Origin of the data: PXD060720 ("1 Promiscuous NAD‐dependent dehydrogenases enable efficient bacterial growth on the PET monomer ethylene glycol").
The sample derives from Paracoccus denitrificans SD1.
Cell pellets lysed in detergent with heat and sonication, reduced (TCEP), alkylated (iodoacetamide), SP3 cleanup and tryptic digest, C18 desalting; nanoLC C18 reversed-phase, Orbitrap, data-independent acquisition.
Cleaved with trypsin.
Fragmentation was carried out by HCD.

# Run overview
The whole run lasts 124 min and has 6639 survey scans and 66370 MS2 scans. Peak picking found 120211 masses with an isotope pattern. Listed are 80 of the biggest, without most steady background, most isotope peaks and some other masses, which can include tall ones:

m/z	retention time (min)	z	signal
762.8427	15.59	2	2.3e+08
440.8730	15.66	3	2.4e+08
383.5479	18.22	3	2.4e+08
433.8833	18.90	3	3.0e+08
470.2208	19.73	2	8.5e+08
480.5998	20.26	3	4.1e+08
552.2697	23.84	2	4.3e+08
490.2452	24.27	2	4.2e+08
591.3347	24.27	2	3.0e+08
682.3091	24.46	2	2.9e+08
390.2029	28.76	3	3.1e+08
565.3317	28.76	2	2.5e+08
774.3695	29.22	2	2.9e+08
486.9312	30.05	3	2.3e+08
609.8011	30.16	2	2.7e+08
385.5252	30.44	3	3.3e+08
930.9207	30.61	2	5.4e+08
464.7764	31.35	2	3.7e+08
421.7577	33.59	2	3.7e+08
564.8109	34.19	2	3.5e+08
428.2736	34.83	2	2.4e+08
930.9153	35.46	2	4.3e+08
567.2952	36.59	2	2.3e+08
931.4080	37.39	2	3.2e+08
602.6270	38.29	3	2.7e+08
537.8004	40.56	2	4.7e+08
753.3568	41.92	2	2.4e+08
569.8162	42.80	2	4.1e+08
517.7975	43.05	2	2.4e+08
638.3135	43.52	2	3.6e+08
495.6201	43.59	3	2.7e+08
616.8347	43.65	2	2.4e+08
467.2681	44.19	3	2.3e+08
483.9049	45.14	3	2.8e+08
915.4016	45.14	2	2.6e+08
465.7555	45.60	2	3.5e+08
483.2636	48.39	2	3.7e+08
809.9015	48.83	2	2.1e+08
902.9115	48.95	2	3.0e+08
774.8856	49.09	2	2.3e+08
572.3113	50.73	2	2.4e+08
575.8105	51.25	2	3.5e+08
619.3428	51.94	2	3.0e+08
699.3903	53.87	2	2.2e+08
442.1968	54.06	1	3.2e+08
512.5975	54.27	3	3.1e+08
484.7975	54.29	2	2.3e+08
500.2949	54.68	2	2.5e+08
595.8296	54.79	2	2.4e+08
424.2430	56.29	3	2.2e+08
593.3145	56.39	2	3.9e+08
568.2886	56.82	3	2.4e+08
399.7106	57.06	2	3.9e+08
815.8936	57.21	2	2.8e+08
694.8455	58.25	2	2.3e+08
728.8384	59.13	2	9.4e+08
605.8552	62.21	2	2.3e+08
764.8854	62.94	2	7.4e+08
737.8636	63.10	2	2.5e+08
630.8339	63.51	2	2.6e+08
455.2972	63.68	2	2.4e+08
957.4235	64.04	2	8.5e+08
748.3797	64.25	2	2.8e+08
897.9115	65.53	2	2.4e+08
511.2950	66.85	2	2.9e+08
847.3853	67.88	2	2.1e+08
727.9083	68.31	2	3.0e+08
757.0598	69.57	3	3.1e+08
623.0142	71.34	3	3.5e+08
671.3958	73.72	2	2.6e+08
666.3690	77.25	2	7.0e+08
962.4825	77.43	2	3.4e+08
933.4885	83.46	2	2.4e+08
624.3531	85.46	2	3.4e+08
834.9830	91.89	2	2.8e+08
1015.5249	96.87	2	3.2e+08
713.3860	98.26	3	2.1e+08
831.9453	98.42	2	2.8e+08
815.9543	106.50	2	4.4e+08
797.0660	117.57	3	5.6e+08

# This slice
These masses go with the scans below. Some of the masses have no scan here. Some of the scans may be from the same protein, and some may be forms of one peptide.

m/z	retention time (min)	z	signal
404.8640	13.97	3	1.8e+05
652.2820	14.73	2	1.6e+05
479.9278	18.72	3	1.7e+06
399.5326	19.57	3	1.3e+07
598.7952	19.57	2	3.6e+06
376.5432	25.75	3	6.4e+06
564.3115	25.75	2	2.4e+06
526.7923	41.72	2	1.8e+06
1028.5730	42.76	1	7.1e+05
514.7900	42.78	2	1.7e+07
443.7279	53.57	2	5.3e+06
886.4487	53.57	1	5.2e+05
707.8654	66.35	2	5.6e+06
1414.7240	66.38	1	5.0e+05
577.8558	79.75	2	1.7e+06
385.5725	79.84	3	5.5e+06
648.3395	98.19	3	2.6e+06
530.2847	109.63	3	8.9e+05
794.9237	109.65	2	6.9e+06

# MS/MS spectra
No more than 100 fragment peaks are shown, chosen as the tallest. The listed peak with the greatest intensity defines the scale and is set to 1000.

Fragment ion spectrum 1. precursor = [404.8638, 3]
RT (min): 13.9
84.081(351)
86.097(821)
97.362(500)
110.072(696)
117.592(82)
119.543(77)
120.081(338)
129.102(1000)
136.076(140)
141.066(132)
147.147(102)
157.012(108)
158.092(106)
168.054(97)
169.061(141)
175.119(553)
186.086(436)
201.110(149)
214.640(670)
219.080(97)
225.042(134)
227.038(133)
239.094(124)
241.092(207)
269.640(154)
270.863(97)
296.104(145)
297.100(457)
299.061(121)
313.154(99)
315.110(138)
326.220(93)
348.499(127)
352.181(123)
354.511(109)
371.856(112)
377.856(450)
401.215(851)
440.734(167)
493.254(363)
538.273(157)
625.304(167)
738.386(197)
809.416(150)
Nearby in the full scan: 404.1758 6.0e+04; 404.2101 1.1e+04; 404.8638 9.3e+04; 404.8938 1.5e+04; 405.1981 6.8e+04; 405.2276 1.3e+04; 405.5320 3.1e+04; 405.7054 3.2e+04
Fragment assignments:
mz,ion
175.119,y1
401.215,y3
201.110,y3²⁺
538.273,y4
269.640,y4²⁺
625.304,y5
313.154,y5²⁺
738.386,y6
809.416,y7
440.734,y8²⁺
186.086,b2
169.061,b2-NH3
315.110,b3-H2O
158.092,a2
219.080,int. M[+15.9949]A
86.097,imm L/I
110.072,imm H
Best match: ANM[+15.9949]AALSHPER (confident)

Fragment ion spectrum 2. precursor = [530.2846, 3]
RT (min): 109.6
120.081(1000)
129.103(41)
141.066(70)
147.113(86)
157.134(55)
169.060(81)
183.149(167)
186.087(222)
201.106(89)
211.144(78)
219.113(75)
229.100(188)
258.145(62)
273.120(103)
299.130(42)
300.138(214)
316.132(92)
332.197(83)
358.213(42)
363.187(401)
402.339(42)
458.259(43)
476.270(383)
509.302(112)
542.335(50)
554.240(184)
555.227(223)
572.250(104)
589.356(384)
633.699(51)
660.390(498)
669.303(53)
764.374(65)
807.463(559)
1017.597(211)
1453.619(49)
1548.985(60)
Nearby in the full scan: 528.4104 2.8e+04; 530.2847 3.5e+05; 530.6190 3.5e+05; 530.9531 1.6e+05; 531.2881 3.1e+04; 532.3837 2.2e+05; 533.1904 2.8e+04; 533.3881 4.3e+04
Fragment assignments:
mz,ion
147.113,y1
363.187,y3
476.270,y4
589.356,y5
660.390,y6
807.463,y7
1017.597,y9
509.302,y9²⁺
186.087,b2
273.120,b3
572.250,b6
669.303,b7
129.103,y1-H2O
258.145,y2-H2O
458.259,y4-H2O
169.060,b2-NH3
554.240,b6-H2O
555.227,b6-NH3
764.374,b8-H2O
183.149,int. PL-CO
201.106,int. PM-CO
211.144,int. PL
219.113,int. FA
229.100,int. PM
300.138,int. PMA
316.132,int. SPM
332.197,int. LFA
358.213,int. PLF
542.335,int. PLFAL
120.081,imm F
Best match: ANSPMAPLFALLSEK (confident)

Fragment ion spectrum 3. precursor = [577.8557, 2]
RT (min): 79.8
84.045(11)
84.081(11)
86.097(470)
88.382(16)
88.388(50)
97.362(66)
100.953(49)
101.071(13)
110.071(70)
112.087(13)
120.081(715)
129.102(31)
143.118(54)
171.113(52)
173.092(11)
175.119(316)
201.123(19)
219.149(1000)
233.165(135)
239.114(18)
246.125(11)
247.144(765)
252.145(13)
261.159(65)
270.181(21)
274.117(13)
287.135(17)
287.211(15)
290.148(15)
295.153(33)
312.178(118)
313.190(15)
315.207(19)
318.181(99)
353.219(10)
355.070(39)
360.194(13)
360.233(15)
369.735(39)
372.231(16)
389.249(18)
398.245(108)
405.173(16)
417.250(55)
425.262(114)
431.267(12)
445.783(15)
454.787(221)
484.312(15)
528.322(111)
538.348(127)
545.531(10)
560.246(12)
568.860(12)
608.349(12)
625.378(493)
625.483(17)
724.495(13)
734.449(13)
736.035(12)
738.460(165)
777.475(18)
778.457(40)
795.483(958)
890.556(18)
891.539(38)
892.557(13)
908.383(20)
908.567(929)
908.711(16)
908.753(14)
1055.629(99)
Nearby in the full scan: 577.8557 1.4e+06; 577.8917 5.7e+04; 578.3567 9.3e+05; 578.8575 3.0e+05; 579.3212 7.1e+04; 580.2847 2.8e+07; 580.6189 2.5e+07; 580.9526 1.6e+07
Fragment assignments:
mz,ion
175.119,y1
312.178,y2
425.262,y3
538.348,y4
625.378,y5
313.190,y5²⁺
738.460,y6
369.735,y6²⁺
795.483,y7
398.245,y7²⁺
908.567,y8
454.787,y8²⁺
1055.629,y9
528.322,y9²⁺
247.144,b2
417.250,b4
295.153,y2-NH3
608.349,y5-NH3
777.475,y7-H2O
778.457,y7-NH3
890.556,y8-H2O
891.539,y8-NH3
445.783,y8-H2O²⁺
219.149,a2
143.118,int. LG-CO
171.113,int. LG
201.123,int. LS
233.165,int. FL-CO
261.159,int. FL
318.181,int. FLG
431.267,int. FLGL
86.097,imm L/I
110.071,imm H
112.087,imm R-NH3
120.081,imm F
Best match: VFLGLSLLHR (confident)

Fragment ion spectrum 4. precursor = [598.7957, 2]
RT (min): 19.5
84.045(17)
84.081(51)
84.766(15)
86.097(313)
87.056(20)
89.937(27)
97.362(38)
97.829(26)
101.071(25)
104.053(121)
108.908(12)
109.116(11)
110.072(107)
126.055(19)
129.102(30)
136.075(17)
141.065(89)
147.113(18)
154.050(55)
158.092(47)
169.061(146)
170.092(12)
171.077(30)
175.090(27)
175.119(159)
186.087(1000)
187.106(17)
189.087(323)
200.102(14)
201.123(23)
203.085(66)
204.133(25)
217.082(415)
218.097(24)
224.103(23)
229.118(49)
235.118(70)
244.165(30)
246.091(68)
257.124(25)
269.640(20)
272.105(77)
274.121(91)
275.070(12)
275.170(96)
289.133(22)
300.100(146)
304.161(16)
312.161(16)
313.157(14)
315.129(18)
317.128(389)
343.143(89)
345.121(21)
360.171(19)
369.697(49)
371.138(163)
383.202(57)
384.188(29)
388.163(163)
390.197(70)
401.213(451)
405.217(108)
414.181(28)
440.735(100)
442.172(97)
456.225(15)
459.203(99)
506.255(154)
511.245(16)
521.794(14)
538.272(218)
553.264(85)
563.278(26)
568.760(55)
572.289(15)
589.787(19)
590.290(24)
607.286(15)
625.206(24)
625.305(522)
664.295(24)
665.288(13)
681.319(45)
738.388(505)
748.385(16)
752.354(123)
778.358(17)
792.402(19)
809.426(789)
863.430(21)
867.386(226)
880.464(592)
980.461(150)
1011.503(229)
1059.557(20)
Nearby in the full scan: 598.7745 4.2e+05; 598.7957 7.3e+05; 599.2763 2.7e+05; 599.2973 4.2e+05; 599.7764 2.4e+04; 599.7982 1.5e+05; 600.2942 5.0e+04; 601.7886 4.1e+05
Against scan 1, this peptide measures about 15.99 Da lighter. Recurring here: scan 1's y1, y3, y4, y5, y5²⁺, y6, y7 and y8²⁺.
Fragment assignments:
mz,ion
175.119,y1
304.161,y2
401.213,y3
538.272,y4
625.305,y5
313.157,y5²⁺
738.388,y6
369.697,y6²⁺
809.426,y7
405.217,y7²⁺
880.464,y8
440.735,y8²⁺
1011.503,y9
506.255,y9²⁺
563.278,y10²⁺
186.087,b2
317.128,b3
388.163,b4
459.203,b5
572.289,b6
383.202,y3-H2O
384.188,y3-NH3
792.402,y7-NH3
863.430,y8-NH3
169.061,b2-NH3
300.100,b3-NH3
371.138,b4-NH3
442.172,b5-NH3
778.358,b8-H2O
158.092,a2
289.133,a3
360.171,a4
589.787,p-H2O²⁺
175.090,int. MA-CO
201.123,int. LS
203.085,int. MA
218.097,int. NM-CO
235.118,int. HP
246.091,int. NM
274.121,int. MAA
84.045,imm E-H2O
86.097,imm L/I
87.056,imm N
104.053,imm M
110.072,imm H
590.290,p-H2O²⁺ isotope
Best match: ANMAALSHPER (confident)
Probable co-eluting peptide: SEIDAQYDAGK (2+), giving y1 147.113, y2 204.133, b2 217.082, y3 275.170, y4 390.197, y5 553.264, y6 681.319, y7 752.354, y8 867.386, y9 980.461

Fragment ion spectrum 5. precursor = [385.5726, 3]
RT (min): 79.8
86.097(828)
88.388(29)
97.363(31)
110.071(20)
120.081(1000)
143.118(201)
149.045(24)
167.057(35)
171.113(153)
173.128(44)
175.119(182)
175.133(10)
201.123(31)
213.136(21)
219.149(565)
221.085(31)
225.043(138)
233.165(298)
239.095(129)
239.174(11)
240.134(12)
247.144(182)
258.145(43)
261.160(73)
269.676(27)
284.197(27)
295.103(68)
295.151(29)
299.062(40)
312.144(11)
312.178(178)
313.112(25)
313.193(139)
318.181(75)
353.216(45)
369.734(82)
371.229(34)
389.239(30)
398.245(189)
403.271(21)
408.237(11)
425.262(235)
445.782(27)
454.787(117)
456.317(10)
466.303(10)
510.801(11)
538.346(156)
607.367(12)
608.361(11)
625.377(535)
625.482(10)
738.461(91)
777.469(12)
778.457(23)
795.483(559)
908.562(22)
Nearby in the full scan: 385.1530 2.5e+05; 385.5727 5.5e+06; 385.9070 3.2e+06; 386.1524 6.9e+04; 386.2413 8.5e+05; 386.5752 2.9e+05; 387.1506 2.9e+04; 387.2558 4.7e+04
Same neutral mass as scan 3, in a different charge state and at about the same time. The peaks in common include that scan's y5, y5²⁺, y6, y6²⁺, y7, y7²⁺, y8 and y8²⁺.
Fragment assignments:
mz,ion
175.119,y1
312.178,y2
425.262,y3
213.136,y3²⁺
538.346,y4
269.676,y4²⁺
625.377,y5
313.193,y5²⁺
738.461,y6
369.734,y6²⁺
795.483,y7
398.245,y7²⁺
908.562,y8
454.787,y8²⁺
247.144,b2
295.151,y2-NH3
408.237,y3-NH3
261.160,y4-NH3²⁺
607.367,y5-H2O
777.469,y7-H2O
778.457,y7-NH3
389.239,y7-H2O²⁺
445.782,y8-H2O²⁺
219.149,a2
143.118,int. LG-CO
171.113,int. LG
173.128,int. LS-CO
201.123,int. LS
240.134,int. GLS-H2O
258.145,int. GLS
284.197,int. LGL
318.181,int. FLG
371.229,int. LGLS
86.097,imm L/I
110.071,imm H
120.081,imm F
Best match: VFLGLSLLHR (confident)

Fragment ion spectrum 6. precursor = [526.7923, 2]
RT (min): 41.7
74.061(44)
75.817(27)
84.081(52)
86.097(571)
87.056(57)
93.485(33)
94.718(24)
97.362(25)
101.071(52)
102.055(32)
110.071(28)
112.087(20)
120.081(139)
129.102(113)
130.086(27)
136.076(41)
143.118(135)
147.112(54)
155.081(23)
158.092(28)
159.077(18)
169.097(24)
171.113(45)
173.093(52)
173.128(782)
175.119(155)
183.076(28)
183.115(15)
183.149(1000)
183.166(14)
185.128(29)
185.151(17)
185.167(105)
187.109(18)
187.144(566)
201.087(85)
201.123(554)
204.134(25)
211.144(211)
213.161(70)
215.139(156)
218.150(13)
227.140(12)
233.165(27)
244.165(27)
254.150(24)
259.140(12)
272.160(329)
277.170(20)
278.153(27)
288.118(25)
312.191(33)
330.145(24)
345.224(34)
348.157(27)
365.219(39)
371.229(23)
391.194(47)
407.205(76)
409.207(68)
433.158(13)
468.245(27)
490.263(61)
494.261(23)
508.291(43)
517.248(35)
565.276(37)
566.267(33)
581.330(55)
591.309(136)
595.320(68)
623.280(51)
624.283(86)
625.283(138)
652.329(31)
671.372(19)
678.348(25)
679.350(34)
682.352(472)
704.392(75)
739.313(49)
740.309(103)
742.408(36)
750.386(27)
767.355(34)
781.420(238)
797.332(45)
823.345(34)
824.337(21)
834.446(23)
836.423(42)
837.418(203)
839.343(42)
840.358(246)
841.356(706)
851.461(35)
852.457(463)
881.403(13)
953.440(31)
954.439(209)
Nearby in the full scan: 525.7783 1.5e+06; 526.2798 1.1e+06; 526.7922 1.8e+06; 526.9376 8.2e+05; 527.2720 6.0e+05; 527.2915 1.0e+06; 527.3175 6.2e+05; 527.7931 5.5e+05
Fragment assignments:
mz,ion
175.119,y1
345.224,y3
508.291,y4
595.320,y5
682.352,y6
781.420,y7
852.457,y8
201.123,b2
272.160,b3
371.229,b4
158.092,y1-NH3
834.446,y8-H2O
183.115,b2-H2O
254.150,b3-H2O
173.128,a2
244.165,a3
86.097,imm L/I
112.087,imm R-NH3
136.076,imm Y
Best match: SLAVSSYGIR (confident)

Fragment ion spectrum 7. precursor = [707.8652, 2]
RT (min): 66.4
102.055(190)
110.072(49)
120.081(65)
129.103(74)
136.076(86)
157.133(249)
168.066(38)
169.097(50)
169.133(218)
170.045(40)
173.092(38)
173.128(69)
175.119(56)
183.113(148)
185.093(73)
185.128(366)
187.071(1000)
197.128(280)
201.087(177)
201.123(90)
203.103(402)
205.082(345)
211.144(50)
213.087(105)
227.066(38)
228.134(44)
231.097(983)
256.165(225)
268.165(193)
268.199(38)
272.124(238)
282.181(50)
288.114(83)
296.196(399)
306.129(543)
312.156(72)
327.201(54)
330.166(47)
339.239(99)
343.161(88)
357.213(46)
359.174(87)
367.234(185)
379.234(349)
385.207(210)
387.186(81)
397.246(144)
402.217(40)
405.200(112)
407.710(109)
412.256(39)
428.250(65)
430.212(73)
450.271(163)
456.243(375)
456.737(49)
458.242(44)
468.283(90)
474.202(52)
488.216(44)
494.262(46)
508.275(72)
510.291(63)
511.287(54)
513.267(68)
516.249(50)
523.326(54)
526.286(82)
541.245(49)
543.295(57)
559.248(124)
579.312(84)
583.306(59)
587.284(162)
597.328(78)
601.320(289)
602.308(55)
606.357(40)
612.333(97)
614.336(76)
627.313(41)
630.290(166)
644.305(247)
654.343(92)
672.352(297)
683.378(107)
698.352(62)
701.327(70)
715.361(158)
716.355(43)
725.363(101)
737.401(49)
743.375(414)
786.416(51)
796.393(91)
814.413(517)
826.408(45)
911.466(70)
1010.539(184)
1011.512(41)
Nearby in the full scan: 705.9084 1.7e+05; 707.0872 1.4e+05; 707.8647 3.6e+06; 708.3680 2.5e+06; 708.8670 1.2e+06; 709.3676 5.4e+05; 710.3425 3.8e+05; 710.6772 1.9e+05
Fragment assignments:
mz,ion
205.082,y2
306.129,y3
405.200,y4
601.320,y6
672.352,y7
185.128,b2
256.165,b3
385.207,b4
456.243,b5
587.284,b6
644.305,b7
743.375,b8
814.413,b9
911.466,b10
1010.539,b11
187.071,y2-H2O
288.114,y3-H2O
387.186,y4-H2O
583.306,y6-H2O
654.343,y7-H2O
725.363,b8-H2O
796.393,b9-H2O
157.133,a2
357.213,a4
428.250,a5
786.416,a9
169.097,int. AP
169.133,int. PV-CO
173.092,int. AE-CO
173.128,int. VT-CO
183.113,int. VT-H2O
197.128,int. PV
201.087,int. AE
201.123,int. VT
203.103,int. TE-CO
213.087,int. TE-H2O
228.134,int. GVA
231.097,int. TE
268.165,int. VAP
272.124,int. AEA
296.196,int. PVV
312.156,int. VTE-H2O
330.166,int. VTE
359.174,int. AMGV
367.234,int. VAPV
397.246,int. PVVT
526.286,int. PVVTE
102.055,imm E
Best match: ALAEAMGVAPVVTEG (confident)

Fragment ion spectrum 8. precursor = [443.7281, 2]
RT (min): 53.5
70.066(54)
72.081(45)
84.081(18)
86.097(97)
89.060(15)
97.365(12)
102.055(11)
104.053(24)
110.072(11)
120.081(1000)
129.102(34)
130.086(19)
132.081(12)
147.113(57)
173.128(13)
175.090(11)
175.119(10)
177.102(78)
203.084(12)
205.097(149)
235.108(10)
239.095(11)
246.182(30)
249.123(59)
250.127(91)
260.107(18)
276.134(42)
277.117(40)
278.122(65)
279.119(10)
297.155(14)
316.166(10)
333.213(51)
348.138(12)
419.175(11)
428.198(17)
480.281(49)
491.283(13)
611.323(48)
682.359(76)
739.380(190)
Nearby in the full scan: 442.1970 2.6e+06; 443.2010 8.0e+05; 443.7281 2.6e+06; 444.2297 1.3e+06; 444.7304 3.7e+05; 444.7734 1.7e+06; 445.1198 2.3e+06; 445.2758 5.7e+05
Fragment assignments:
mz,ion
147.113,y1
246.182,y2
333.213,y3
480.281,y4
611.323,y5
682.359,y6
739.380,y7
205.097,b2
276.134,b3
129.102,y1-H2O
130.086,y1-NH3
177.102,a2
175.090,int. AM-CO
203.084,int. AM
235.108,int. FS
260.107,int. GAM
72.081,imm V
84.081,imm K-NH3
104.053,imm M
120.081,imm F
Best match: FGAMFSVK (confident)

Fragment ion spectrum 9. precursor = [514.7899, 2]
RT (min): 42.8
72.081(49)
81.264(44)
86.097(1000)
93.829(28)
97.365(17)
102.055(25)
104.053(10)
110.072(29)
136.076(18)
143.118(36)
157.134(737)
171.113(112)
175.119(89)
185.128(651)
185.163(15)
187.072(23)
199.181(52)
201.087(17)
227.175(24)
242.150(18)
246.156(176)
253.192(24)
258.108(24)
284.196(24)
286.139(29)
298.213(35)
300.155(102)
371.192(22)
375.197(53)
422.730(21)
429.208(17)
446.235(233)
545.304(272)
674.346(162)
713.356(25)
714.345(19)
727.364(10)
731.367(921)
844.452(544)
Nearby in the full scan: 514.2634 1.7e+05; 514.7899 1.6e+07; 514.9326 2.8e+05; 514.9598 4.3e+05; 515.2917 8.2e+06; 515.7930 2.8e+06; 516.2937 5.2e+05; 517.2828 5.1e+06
Fragment assignments:
mz,ion
175.119,y1
246.156,y2
375.197,y3
446.235,y4
545.304,y5
674.346,y6
731.367,y7
844.452,y8
422.730,y8²⁺
185.128,b2
298.213,b3
429.208,y4-NH3
713.356,y7-H2O
714.345,y7-NH3
157.134,a2
143.118,int. LG-CO
171.113,int. LG
187.072,int. GE
199.181,int. LL-CO
201.087,int. AE
227.175,int. LL
284.196,int. LLG
286.139,int. GEV
300.155,int. LGE
371.192,int. VAEA
72.081,imm V
86.097,imm L/I
102.055,imm E
Best match: ALLGEVAEAR (confident)

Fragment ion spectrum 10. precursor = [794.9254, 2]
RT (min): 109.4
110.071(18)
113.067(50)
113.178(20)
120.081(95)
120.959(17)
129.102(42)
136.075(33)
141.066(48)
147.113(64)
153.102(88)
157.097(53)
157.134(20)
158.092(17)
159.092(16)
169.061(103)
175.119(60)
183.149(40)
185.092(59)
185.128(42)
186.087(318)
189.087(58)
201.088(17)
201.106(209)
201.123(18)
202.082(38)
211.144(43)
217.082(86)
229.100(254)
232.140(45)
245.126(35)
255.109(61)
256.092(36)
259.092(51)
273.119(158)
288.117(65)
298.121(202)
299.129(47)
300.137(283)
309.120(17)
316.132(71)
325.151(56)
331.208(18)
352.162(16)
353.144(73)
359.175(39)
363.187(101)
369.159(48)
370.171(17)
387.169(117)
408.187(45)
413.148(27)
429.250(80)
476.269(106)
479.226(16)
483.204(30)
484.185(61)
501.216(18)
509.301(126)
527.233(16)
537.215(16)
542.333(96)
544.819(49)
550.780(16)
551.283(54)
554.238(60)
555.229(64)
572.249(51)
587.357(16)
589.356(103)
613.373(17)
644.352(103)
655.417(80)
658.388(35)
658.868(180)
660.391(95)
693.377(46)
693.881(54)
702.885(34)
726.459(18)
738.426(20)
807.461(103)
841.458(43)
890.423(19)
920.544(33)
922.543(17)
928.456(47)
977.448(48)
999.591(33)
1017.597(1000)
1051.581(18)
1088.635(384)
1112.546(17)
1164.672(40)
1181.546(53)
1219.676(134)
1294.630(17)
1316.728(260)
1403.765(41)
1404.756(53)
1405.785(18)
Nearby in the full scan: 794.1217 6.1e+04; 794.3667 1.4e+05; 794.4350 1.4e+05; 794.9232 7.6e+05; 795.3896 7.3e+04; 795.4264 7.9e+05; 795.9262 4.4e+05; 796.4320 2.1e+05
Same neutral mass as scan 2, in a different charge state and at about the same time. Shared peaks include that scan's y1, y3, y4, y5, y6, y7, y9 and y9²⁺.
Fragment assignments:
mz,ion
147.113,y1
363.187,y3
476.269,y4
589.356,y5
660.391,y6
807.461,y7
920.544,y8
1017.597,y9
509.301,y9²⁺
1088.635,y10
544.819,y10²⁺
1219.676,y11
1316.728,y12
658.868,y12²⁺
1403.765,y13
186.087,b2
273.119,b3
370.171,b4
501.216,b5
572.249,b6
129.102,y1-H2O
999.591,y9-H2O
693.377,y13-H2O²⁺
169.061,b2-NH3
255.109,b3-H2O
256.092,b3-NH3
352.162,b4-H2O
353.144,b4-NH3
483.204,b5-H2O
484.185,b5-NH3
554.238,b6-H2O
555.229,b6-NH3
158.092,a2
245.126,a3
157.097,int. SP-CO
157.134,int. AL-CO
183.149,int. PL-CO
185.092,int. SP
185.128,int. AL
189.087,int. SE-CO
201.106,int. PM-CO
201.123,int. LS
202.082,int. NS
211.144,int. PL
217.082,int. SE
229.100,int. PM
298.121,int. SPM-H2O
300.137,int. PMA
316.132,int. SPM
387.169,int. SPMA
429.250,int. APLF
542.333,int. PLFAL
655.417,int. PLFALL
120.081,imm F
693.881,y13-H2O²⁺ isotope
Best match: ANSPMAPLFALLSEK (confident)

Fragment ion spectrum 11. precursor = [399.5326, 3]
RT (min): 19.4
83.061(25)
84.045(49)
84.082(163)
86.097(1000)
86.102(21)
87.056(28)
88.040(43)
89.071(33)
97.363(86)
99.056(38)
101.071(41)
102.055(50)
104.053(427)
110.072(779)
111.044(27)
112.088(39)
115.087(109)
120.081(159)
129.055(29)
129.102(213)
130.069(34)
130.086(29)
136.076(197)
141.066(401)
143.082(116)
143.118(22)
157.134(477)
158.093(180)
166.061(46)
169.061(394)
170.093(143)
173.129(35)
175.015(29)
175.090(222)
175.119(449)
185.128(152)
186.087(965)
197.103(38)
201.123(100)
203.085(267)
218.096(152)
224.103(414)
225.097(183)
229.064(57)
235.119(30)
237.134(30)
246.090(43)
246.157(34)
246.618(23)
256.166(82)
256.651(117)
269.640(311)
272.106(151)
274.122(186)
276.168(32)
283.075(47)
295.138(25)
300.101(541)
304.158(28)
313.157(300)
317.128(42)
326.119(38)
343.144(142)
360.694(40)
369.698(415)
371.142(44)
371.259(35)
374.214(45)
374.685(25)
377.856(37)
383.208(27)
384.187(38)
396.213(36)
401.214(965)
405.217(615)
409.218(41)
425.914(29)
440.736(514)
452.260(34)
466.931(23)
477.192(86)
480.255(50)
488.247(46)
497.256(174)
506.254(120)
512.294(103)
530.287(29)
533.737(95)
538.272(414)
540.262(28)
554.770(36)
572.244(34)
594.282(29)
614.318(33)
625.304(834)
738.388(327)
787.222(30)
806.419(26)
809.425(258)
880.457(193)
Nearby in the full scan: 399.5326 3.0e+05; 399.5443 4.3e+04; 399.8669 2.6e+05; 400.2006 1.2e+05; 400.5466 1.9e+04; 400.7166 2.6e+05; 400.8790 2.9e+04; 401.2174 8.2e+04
The same neutral mass as scan 4, in a different charge state and at about the same time. Recurring here: that scan's y5²⁺, y6, y6²⁺, y7, y7²⁺, y8, y8²⁺ and y9²⁺.
Fragment assignments:
mz,ion
175.119,y1
304.158,y2
401.214,y3
538.272,y4
269.640,y4²⁺
625.304,y5
313.157,y5²⁺
738.388,y6
369.698,y6²⁺
809.425,y7
405.217,y7²⁺
880.457,y8
440.736,y8²⁺
506.254,y9²⁺
186.087,b2
317.128,b3
383.208,y3-H2O
384.187,y3-NH3
360.694,y6-H2O²⁺
396.213,y7-H2O²⁺
169.061,b2-NH3
300.101,b3-NH3
371.142,b4-NH3
158.093,a2
115.087,int. AA-CO
143.082,int. AA
157.134,int. AL-CO
173.129,int. LS-CO
175.090,int. MA-CO
185.128,int. AL
197.103,int. SH-CO
201.123,int. LS
203.085,int. MA
218.096,int. NM-CO
225.097,int. SH
235.119,int. HP
246.090,int. NM
256.166,int. AAL
274.122,int. MAA
409.218,int. ALSH
84.045,imm E-H2O
86.097,imm L/I
87.056,imm N
102.055,imm E
104.053,imm M
110.072,imm H
112.088,imm R-NH3
Best match: ANMAALSHPER (confident)

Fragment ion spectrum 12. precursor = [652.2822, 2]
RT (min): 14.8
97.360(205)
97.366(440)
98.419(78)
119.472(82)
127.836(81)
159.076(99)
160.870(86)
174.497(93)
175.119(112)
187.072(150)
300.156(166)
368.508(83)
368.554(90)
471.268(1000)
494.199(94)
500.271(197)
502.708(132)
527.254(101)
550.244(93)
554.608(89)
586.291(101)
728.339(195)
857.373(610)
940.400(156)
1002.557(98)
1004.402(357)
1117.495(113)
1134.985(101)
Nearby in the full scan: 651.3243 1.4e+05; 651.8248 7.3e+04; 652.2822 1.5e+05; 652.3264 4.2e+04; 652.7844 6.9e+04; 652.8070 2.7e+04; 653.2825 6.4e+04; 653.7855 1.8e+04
Fragment assignments: -
Best match: no reliable match

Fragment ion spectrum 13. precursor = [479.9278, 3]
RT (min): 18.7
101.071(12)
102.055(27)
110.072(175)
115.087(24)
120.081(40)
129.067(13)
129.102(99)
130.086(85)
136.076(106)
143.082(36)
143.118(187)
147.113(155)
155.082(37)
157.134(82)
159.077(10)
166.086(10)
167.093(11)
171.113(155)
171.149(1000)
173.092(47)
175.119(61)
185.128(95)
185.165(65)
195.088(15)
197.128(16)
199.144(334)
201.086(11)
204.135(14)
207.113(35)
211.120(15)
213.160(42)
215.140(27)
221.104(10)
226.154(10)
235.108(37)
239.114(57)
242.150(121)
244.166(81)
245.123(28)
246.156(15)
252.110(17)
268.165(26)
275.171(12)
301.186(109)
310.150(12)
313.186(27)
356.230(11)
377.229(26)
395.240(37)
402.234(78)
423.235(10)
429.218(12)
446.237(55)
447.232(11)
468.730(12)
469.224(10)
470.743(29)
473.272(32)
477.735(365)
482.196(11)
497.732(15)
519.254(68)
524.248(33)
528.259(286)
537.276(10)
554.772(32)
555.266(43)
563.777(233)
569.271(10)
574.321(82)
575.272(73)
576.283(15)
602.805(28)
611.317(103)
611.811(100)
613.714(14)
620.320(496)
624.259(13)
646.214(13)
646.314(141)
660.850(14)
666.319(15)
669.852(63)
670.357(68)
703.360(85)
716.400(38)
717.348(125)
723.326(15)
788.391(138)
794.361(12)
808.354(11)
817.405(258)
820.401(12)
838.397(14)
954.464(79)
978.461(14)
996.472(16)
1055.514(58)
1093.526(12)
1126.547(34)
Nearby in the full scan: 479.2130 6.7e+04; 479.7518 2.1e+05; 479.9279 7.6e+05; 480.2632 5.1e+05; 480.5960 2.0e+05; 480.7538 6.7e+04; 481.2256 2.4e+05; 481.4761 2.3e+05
Fragment assignments: -
Best match: no reliable match

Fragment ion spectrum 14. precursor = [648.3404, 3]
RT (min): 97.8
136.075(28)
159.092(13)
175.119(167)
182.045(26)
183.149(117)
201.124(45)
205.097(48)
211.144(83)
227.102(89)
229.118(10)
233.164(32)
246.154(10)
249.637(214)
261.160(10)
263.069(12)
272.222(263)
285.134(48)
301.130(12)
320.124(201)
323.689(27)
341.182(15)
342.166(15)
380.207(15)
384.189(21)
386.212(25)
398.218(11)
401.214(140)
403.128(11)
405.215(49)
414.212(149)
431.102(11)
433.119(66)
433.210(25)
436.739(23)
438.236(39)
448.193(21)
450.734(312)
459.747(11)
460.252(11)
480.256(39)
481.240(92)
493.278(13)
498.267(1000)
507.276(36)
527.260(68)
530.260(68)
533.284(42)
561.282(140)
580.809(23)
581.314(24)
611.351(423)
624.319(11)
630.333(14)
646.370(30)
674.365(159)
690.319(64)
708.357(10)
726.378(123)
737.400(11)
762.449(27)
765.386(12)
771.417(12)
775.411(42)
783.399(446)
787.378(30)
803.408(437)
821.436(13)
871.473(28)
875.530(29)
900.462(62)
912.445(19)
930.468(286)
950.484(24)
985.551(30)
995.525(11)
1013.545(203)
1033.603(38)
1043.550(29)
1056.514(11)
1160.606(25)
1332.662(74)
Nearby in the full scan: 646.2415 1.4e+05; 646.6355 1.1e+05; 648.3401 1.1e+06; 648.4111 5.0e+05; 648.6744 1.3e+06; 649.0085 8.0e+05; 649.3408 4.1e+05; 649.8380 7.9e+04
Fragment assignments:
mz,ion
175.119,y1
401.214,y3
498.267,y4
249.637,y4²⁺
611.351,y5
726.378,y6
783.399,y7
930.468,y8
1043.550,y9
414.212,b3
561.282,b4
674.365,b5
803.408,b6
900.462,b7
450.734,b7²⁺
1013.545,b8
507.276,b8²⁺
1160.606,b9
580.809,b9²⁺
1332.662,b11
384.189,y3-NH3
480.256,y4-H2O
481.240,y4-NH3
765.386,y7-H2O
995.525,b8-H2O
533.284,a4
646.370,a5
775.411,a6
985.551,a8
183.149,int. PL-CO
201.124,int. DL-CO
205.097,int. FG
211.144,int. PL
227.102,int. EP
229.118,int. DL
233.164,int. FL-CO
261.160,int. FL
285.134,int. HF
301.130,int. YH
320.124,int. FGD
398.218,int. HFL
433.210,int. LFGD
527.260,int. HFLE
530.260,int. PLFGD
136.075,imm Y
581.314,b9²⁺ isotope
Best match: LYHFLEPLFGDLPPER (confident)

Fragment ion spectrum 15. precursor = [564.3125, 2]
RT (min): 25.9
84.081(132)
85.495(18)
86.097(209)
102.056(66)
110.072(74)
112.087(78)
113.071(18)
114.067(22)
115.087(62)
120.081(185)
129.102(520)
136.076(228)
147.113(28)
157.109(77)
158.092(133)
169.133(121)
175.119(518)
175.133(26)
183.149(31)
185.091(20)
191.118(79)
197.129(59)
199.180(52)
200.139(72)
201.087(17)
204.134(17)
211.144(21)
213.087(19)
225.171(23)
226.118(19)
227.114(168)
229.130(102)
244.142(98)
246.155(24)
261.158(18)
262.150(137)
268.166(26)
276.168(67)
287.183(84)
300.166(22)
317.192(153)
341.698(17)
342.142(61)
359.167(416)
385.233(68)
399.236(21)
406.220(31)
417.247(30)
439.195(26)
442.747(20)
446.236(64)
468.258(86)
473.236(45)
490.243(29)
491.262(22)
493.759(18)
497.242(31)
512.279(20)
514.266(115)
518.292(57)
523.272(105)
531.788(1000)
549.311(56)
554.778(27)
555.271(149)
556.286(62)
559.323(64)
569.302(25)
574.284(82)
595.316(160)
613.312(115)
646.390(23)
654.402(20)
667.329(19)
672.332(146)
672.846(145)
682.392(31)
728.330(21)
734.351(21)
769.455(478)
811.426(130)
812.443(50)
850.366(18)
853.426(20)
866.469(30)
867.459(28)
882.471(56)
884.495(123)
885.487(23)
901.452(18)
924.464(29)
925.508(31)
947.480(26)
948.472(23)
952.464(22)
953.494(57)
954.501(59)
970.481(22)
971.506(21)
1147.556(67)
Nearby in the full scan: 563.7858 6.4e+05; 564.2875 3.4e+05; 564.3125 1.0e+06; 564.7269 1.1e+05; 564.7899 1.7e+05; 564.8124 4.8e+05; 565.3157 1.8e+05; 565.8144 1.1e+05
Fragment assignments:
mz,ion
175.119,y1
246.155,y2
317.192,y3
446.236,y4
559.323,y5
769.455,y7
385.233,y7²⁺
884.495,y8
442.747,y8²⁺
244.142,b2
359.167,b3
569.302,b5
682.392,b6
341.698,b6²⁺
811.426,b7
406.220,b7²⁺
882.471,b8
953.494,b9
157.109,y1-H2O
158.092,y1-NH3
229.130,y2-NH3
300.166,y3-NH3
654.402,y6-H2O
866.469,y8-H2O
867.459,y8-NH3
512.279,y9-NH3²⁺
227.114,b2-NH3
342.142,b3-NH3
439.195,b4-NH3
468.258,b9-H2O²⁺
925.508,a9
86.097,imm L/I
102.056,imm E
112.087,imm R-NH3
954.501,b9 isotope
Best match: SRDPLIEAAR (confident)

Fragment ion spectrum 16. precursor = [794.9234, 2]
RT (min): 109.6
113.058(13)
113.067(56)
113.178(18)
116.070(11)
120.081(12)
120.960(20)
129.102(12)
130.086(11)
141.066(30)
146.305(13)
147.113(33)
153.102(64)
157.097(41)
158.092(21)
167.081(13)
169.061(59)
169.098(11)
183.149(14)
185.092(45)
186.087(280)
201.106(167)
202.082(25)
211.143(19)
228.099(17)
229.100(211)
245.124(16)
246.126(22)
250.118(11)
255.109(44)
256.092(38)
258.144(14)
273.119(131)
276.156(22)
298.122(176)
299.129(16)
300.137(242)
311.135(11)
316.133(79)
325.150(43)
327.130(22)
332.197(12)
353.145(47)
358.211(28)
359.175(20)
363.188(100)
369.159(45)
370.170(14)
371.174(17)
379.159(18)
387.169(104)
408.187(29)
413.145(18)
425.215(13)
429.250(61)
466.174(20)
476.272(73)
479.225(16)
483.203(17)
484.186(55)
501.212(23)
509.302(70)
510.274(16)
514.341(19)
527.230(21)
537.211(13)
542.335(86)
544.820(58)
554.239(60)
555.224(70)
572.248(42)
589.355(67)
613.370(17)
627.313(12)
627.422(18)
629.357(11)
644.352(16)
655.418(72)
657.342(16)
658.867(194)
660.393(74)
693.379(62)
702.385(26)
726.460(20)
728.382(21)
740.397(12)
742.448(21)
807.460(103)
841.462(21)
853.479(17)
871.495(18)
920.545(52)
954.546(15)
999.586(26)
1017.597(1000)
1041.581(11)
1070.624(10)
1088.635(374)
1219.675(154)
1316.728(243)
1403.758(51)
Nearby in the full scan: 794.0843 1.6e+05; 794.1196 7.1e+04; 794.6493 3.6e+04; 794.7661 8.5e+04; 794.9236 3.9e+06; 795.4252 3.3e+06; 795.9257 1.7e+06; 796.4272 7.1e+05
Same neutral mass as scan 2, at another charge and at about the same time. Recurring here: scan 2's y1, y3, y4, y5, y6, y7, y9 and y9²⁺.
Fragment assignments:
mz,ion
147.113,y1
276.156,y2
363.188,y3
476.272,y4
589.355,y5
660.393,y6
807.460,y7
920.545,y8
1017.597,y9
509.302,y9²⁺
1088.635,y10
544.820,y10²⁺
1219.675,y11
1316.728,y12
658.867,y12²⁺
1403.758,y13
702.385,y13²⁺
186.087,b2
273.119,b3
370.170,b4
501.212,b5
572.248,b6
129.102,y1-H2O
130.086,y1-NH3
258.144,y2-H2O
999.586,y9-H2O
1070.624,y10-H2O
693.379,y13-H2O²⁺
169.061,b2-NH3
255.109,b3-H2O
256.092,b3-NH3
353.145,b4-NH3
483.203,b5-H2O
484.186,b5-NH3
554.239,b6-H2O
555.224,b6-NH3
158.092,a2
245.124,a3
157.097,int. SP-CO
167.081,int. SP-H2O
169.098,int. AP
183.149,int. PL-CO
185.092,int. SP
201.106,int. PM-CO
202.082,int. NS
211.143,int. PL
229.100,int. PM
298.122,int. SPM-H2O
300.137,int. PMA
316.133,int. SPM
332.197,int. LFA
358.211,int. PLF
387.169,int. SPMA
429.250,int. APLF
510.274,int. PMAPL
542.335,int. PLFAL
655.418,int. PLFALL
657.342,int. PMAPLF
120.081,imm F
Best match: ANSPMAPLFALLSEK (confident)

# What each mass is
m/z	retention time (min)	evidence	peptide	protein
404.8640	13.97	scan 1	ANM[+15.9949]AALSHPER	Ppx/GppA phosphatase (A1B1L4)
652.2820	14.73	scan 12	unknown	-
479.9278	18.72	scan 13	unknown	-
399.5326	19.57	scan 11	ANMAALSHPER	Ppx/GppA phosphatase (A1B1L4)
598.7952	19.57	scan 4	ANMAALSHPER	Ppx/GppA phosphatase (A1B1L4)
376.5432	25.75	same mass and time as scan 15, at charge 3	SRDPLIEAAR	Ppx/GppA phosphatase (A1B1L4)
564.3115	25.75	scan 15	SRDPLIEAAR	Ppx/GppA phosphatase (A1B1L4)
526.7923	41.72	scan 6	SLAVSSYGIR	Ppx/GppA phosphatase (A1B1L4)
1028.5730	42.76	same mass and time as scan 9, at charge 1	ALLGEVAEAR	Ppx/GppA phosphatase (A1B1L4)
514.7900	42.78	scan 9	ALLGEVAEAR	Ppx/GppA phosphatase (A1B1L4)
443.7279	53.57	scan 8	FGAMFSVK	Ppx/GppA phosphatase (A1B1L4)
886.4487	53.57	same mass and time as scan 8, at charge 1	FGAMFSVK	Ppx/GppA phosphatase (A1B1L4)
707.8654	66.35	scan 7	ALAEAMGVAPVVTEG	Ppx/GppA phosphatase (A1B1L4)
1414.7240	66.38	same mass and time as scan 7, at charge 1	ALAEAMGVAPVVTEG	Ppx/GppA phosphatase (A1B1L4)
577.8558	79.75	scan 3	VFLGLSLLHR	Ppx/GppA phosphatase (A1B1L4)
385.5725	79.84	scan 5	VFLGLSLLHR	Ppx/GppA phosphatase (A1B1L4)
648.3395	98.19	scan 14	LYHFLEPLFGDLPPER	Ppx/GppA phosphatase (A1B1L4)
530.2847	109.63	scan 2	ANSPMAPLFALLSEK	Ppx/GppA phosphatase (A1B1L4)
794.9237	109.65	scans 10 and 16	ANSPMAPLFALLSEK	Ppx/GppA phosphatase (A1B1L4)

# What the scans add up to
- Scans 1, 2, 3, 4, 5, 6, 7, 8, 9, 10, 11, 14, 15 and 16: 9 peptides of Ppx/GppA phosphatase (Pden_1303, A1B1L4). These scans cover residues 303-312, 326-335, 351-366, 399-419, 425-439, 453-460, 487-496 and 499-513 of its 513 residues.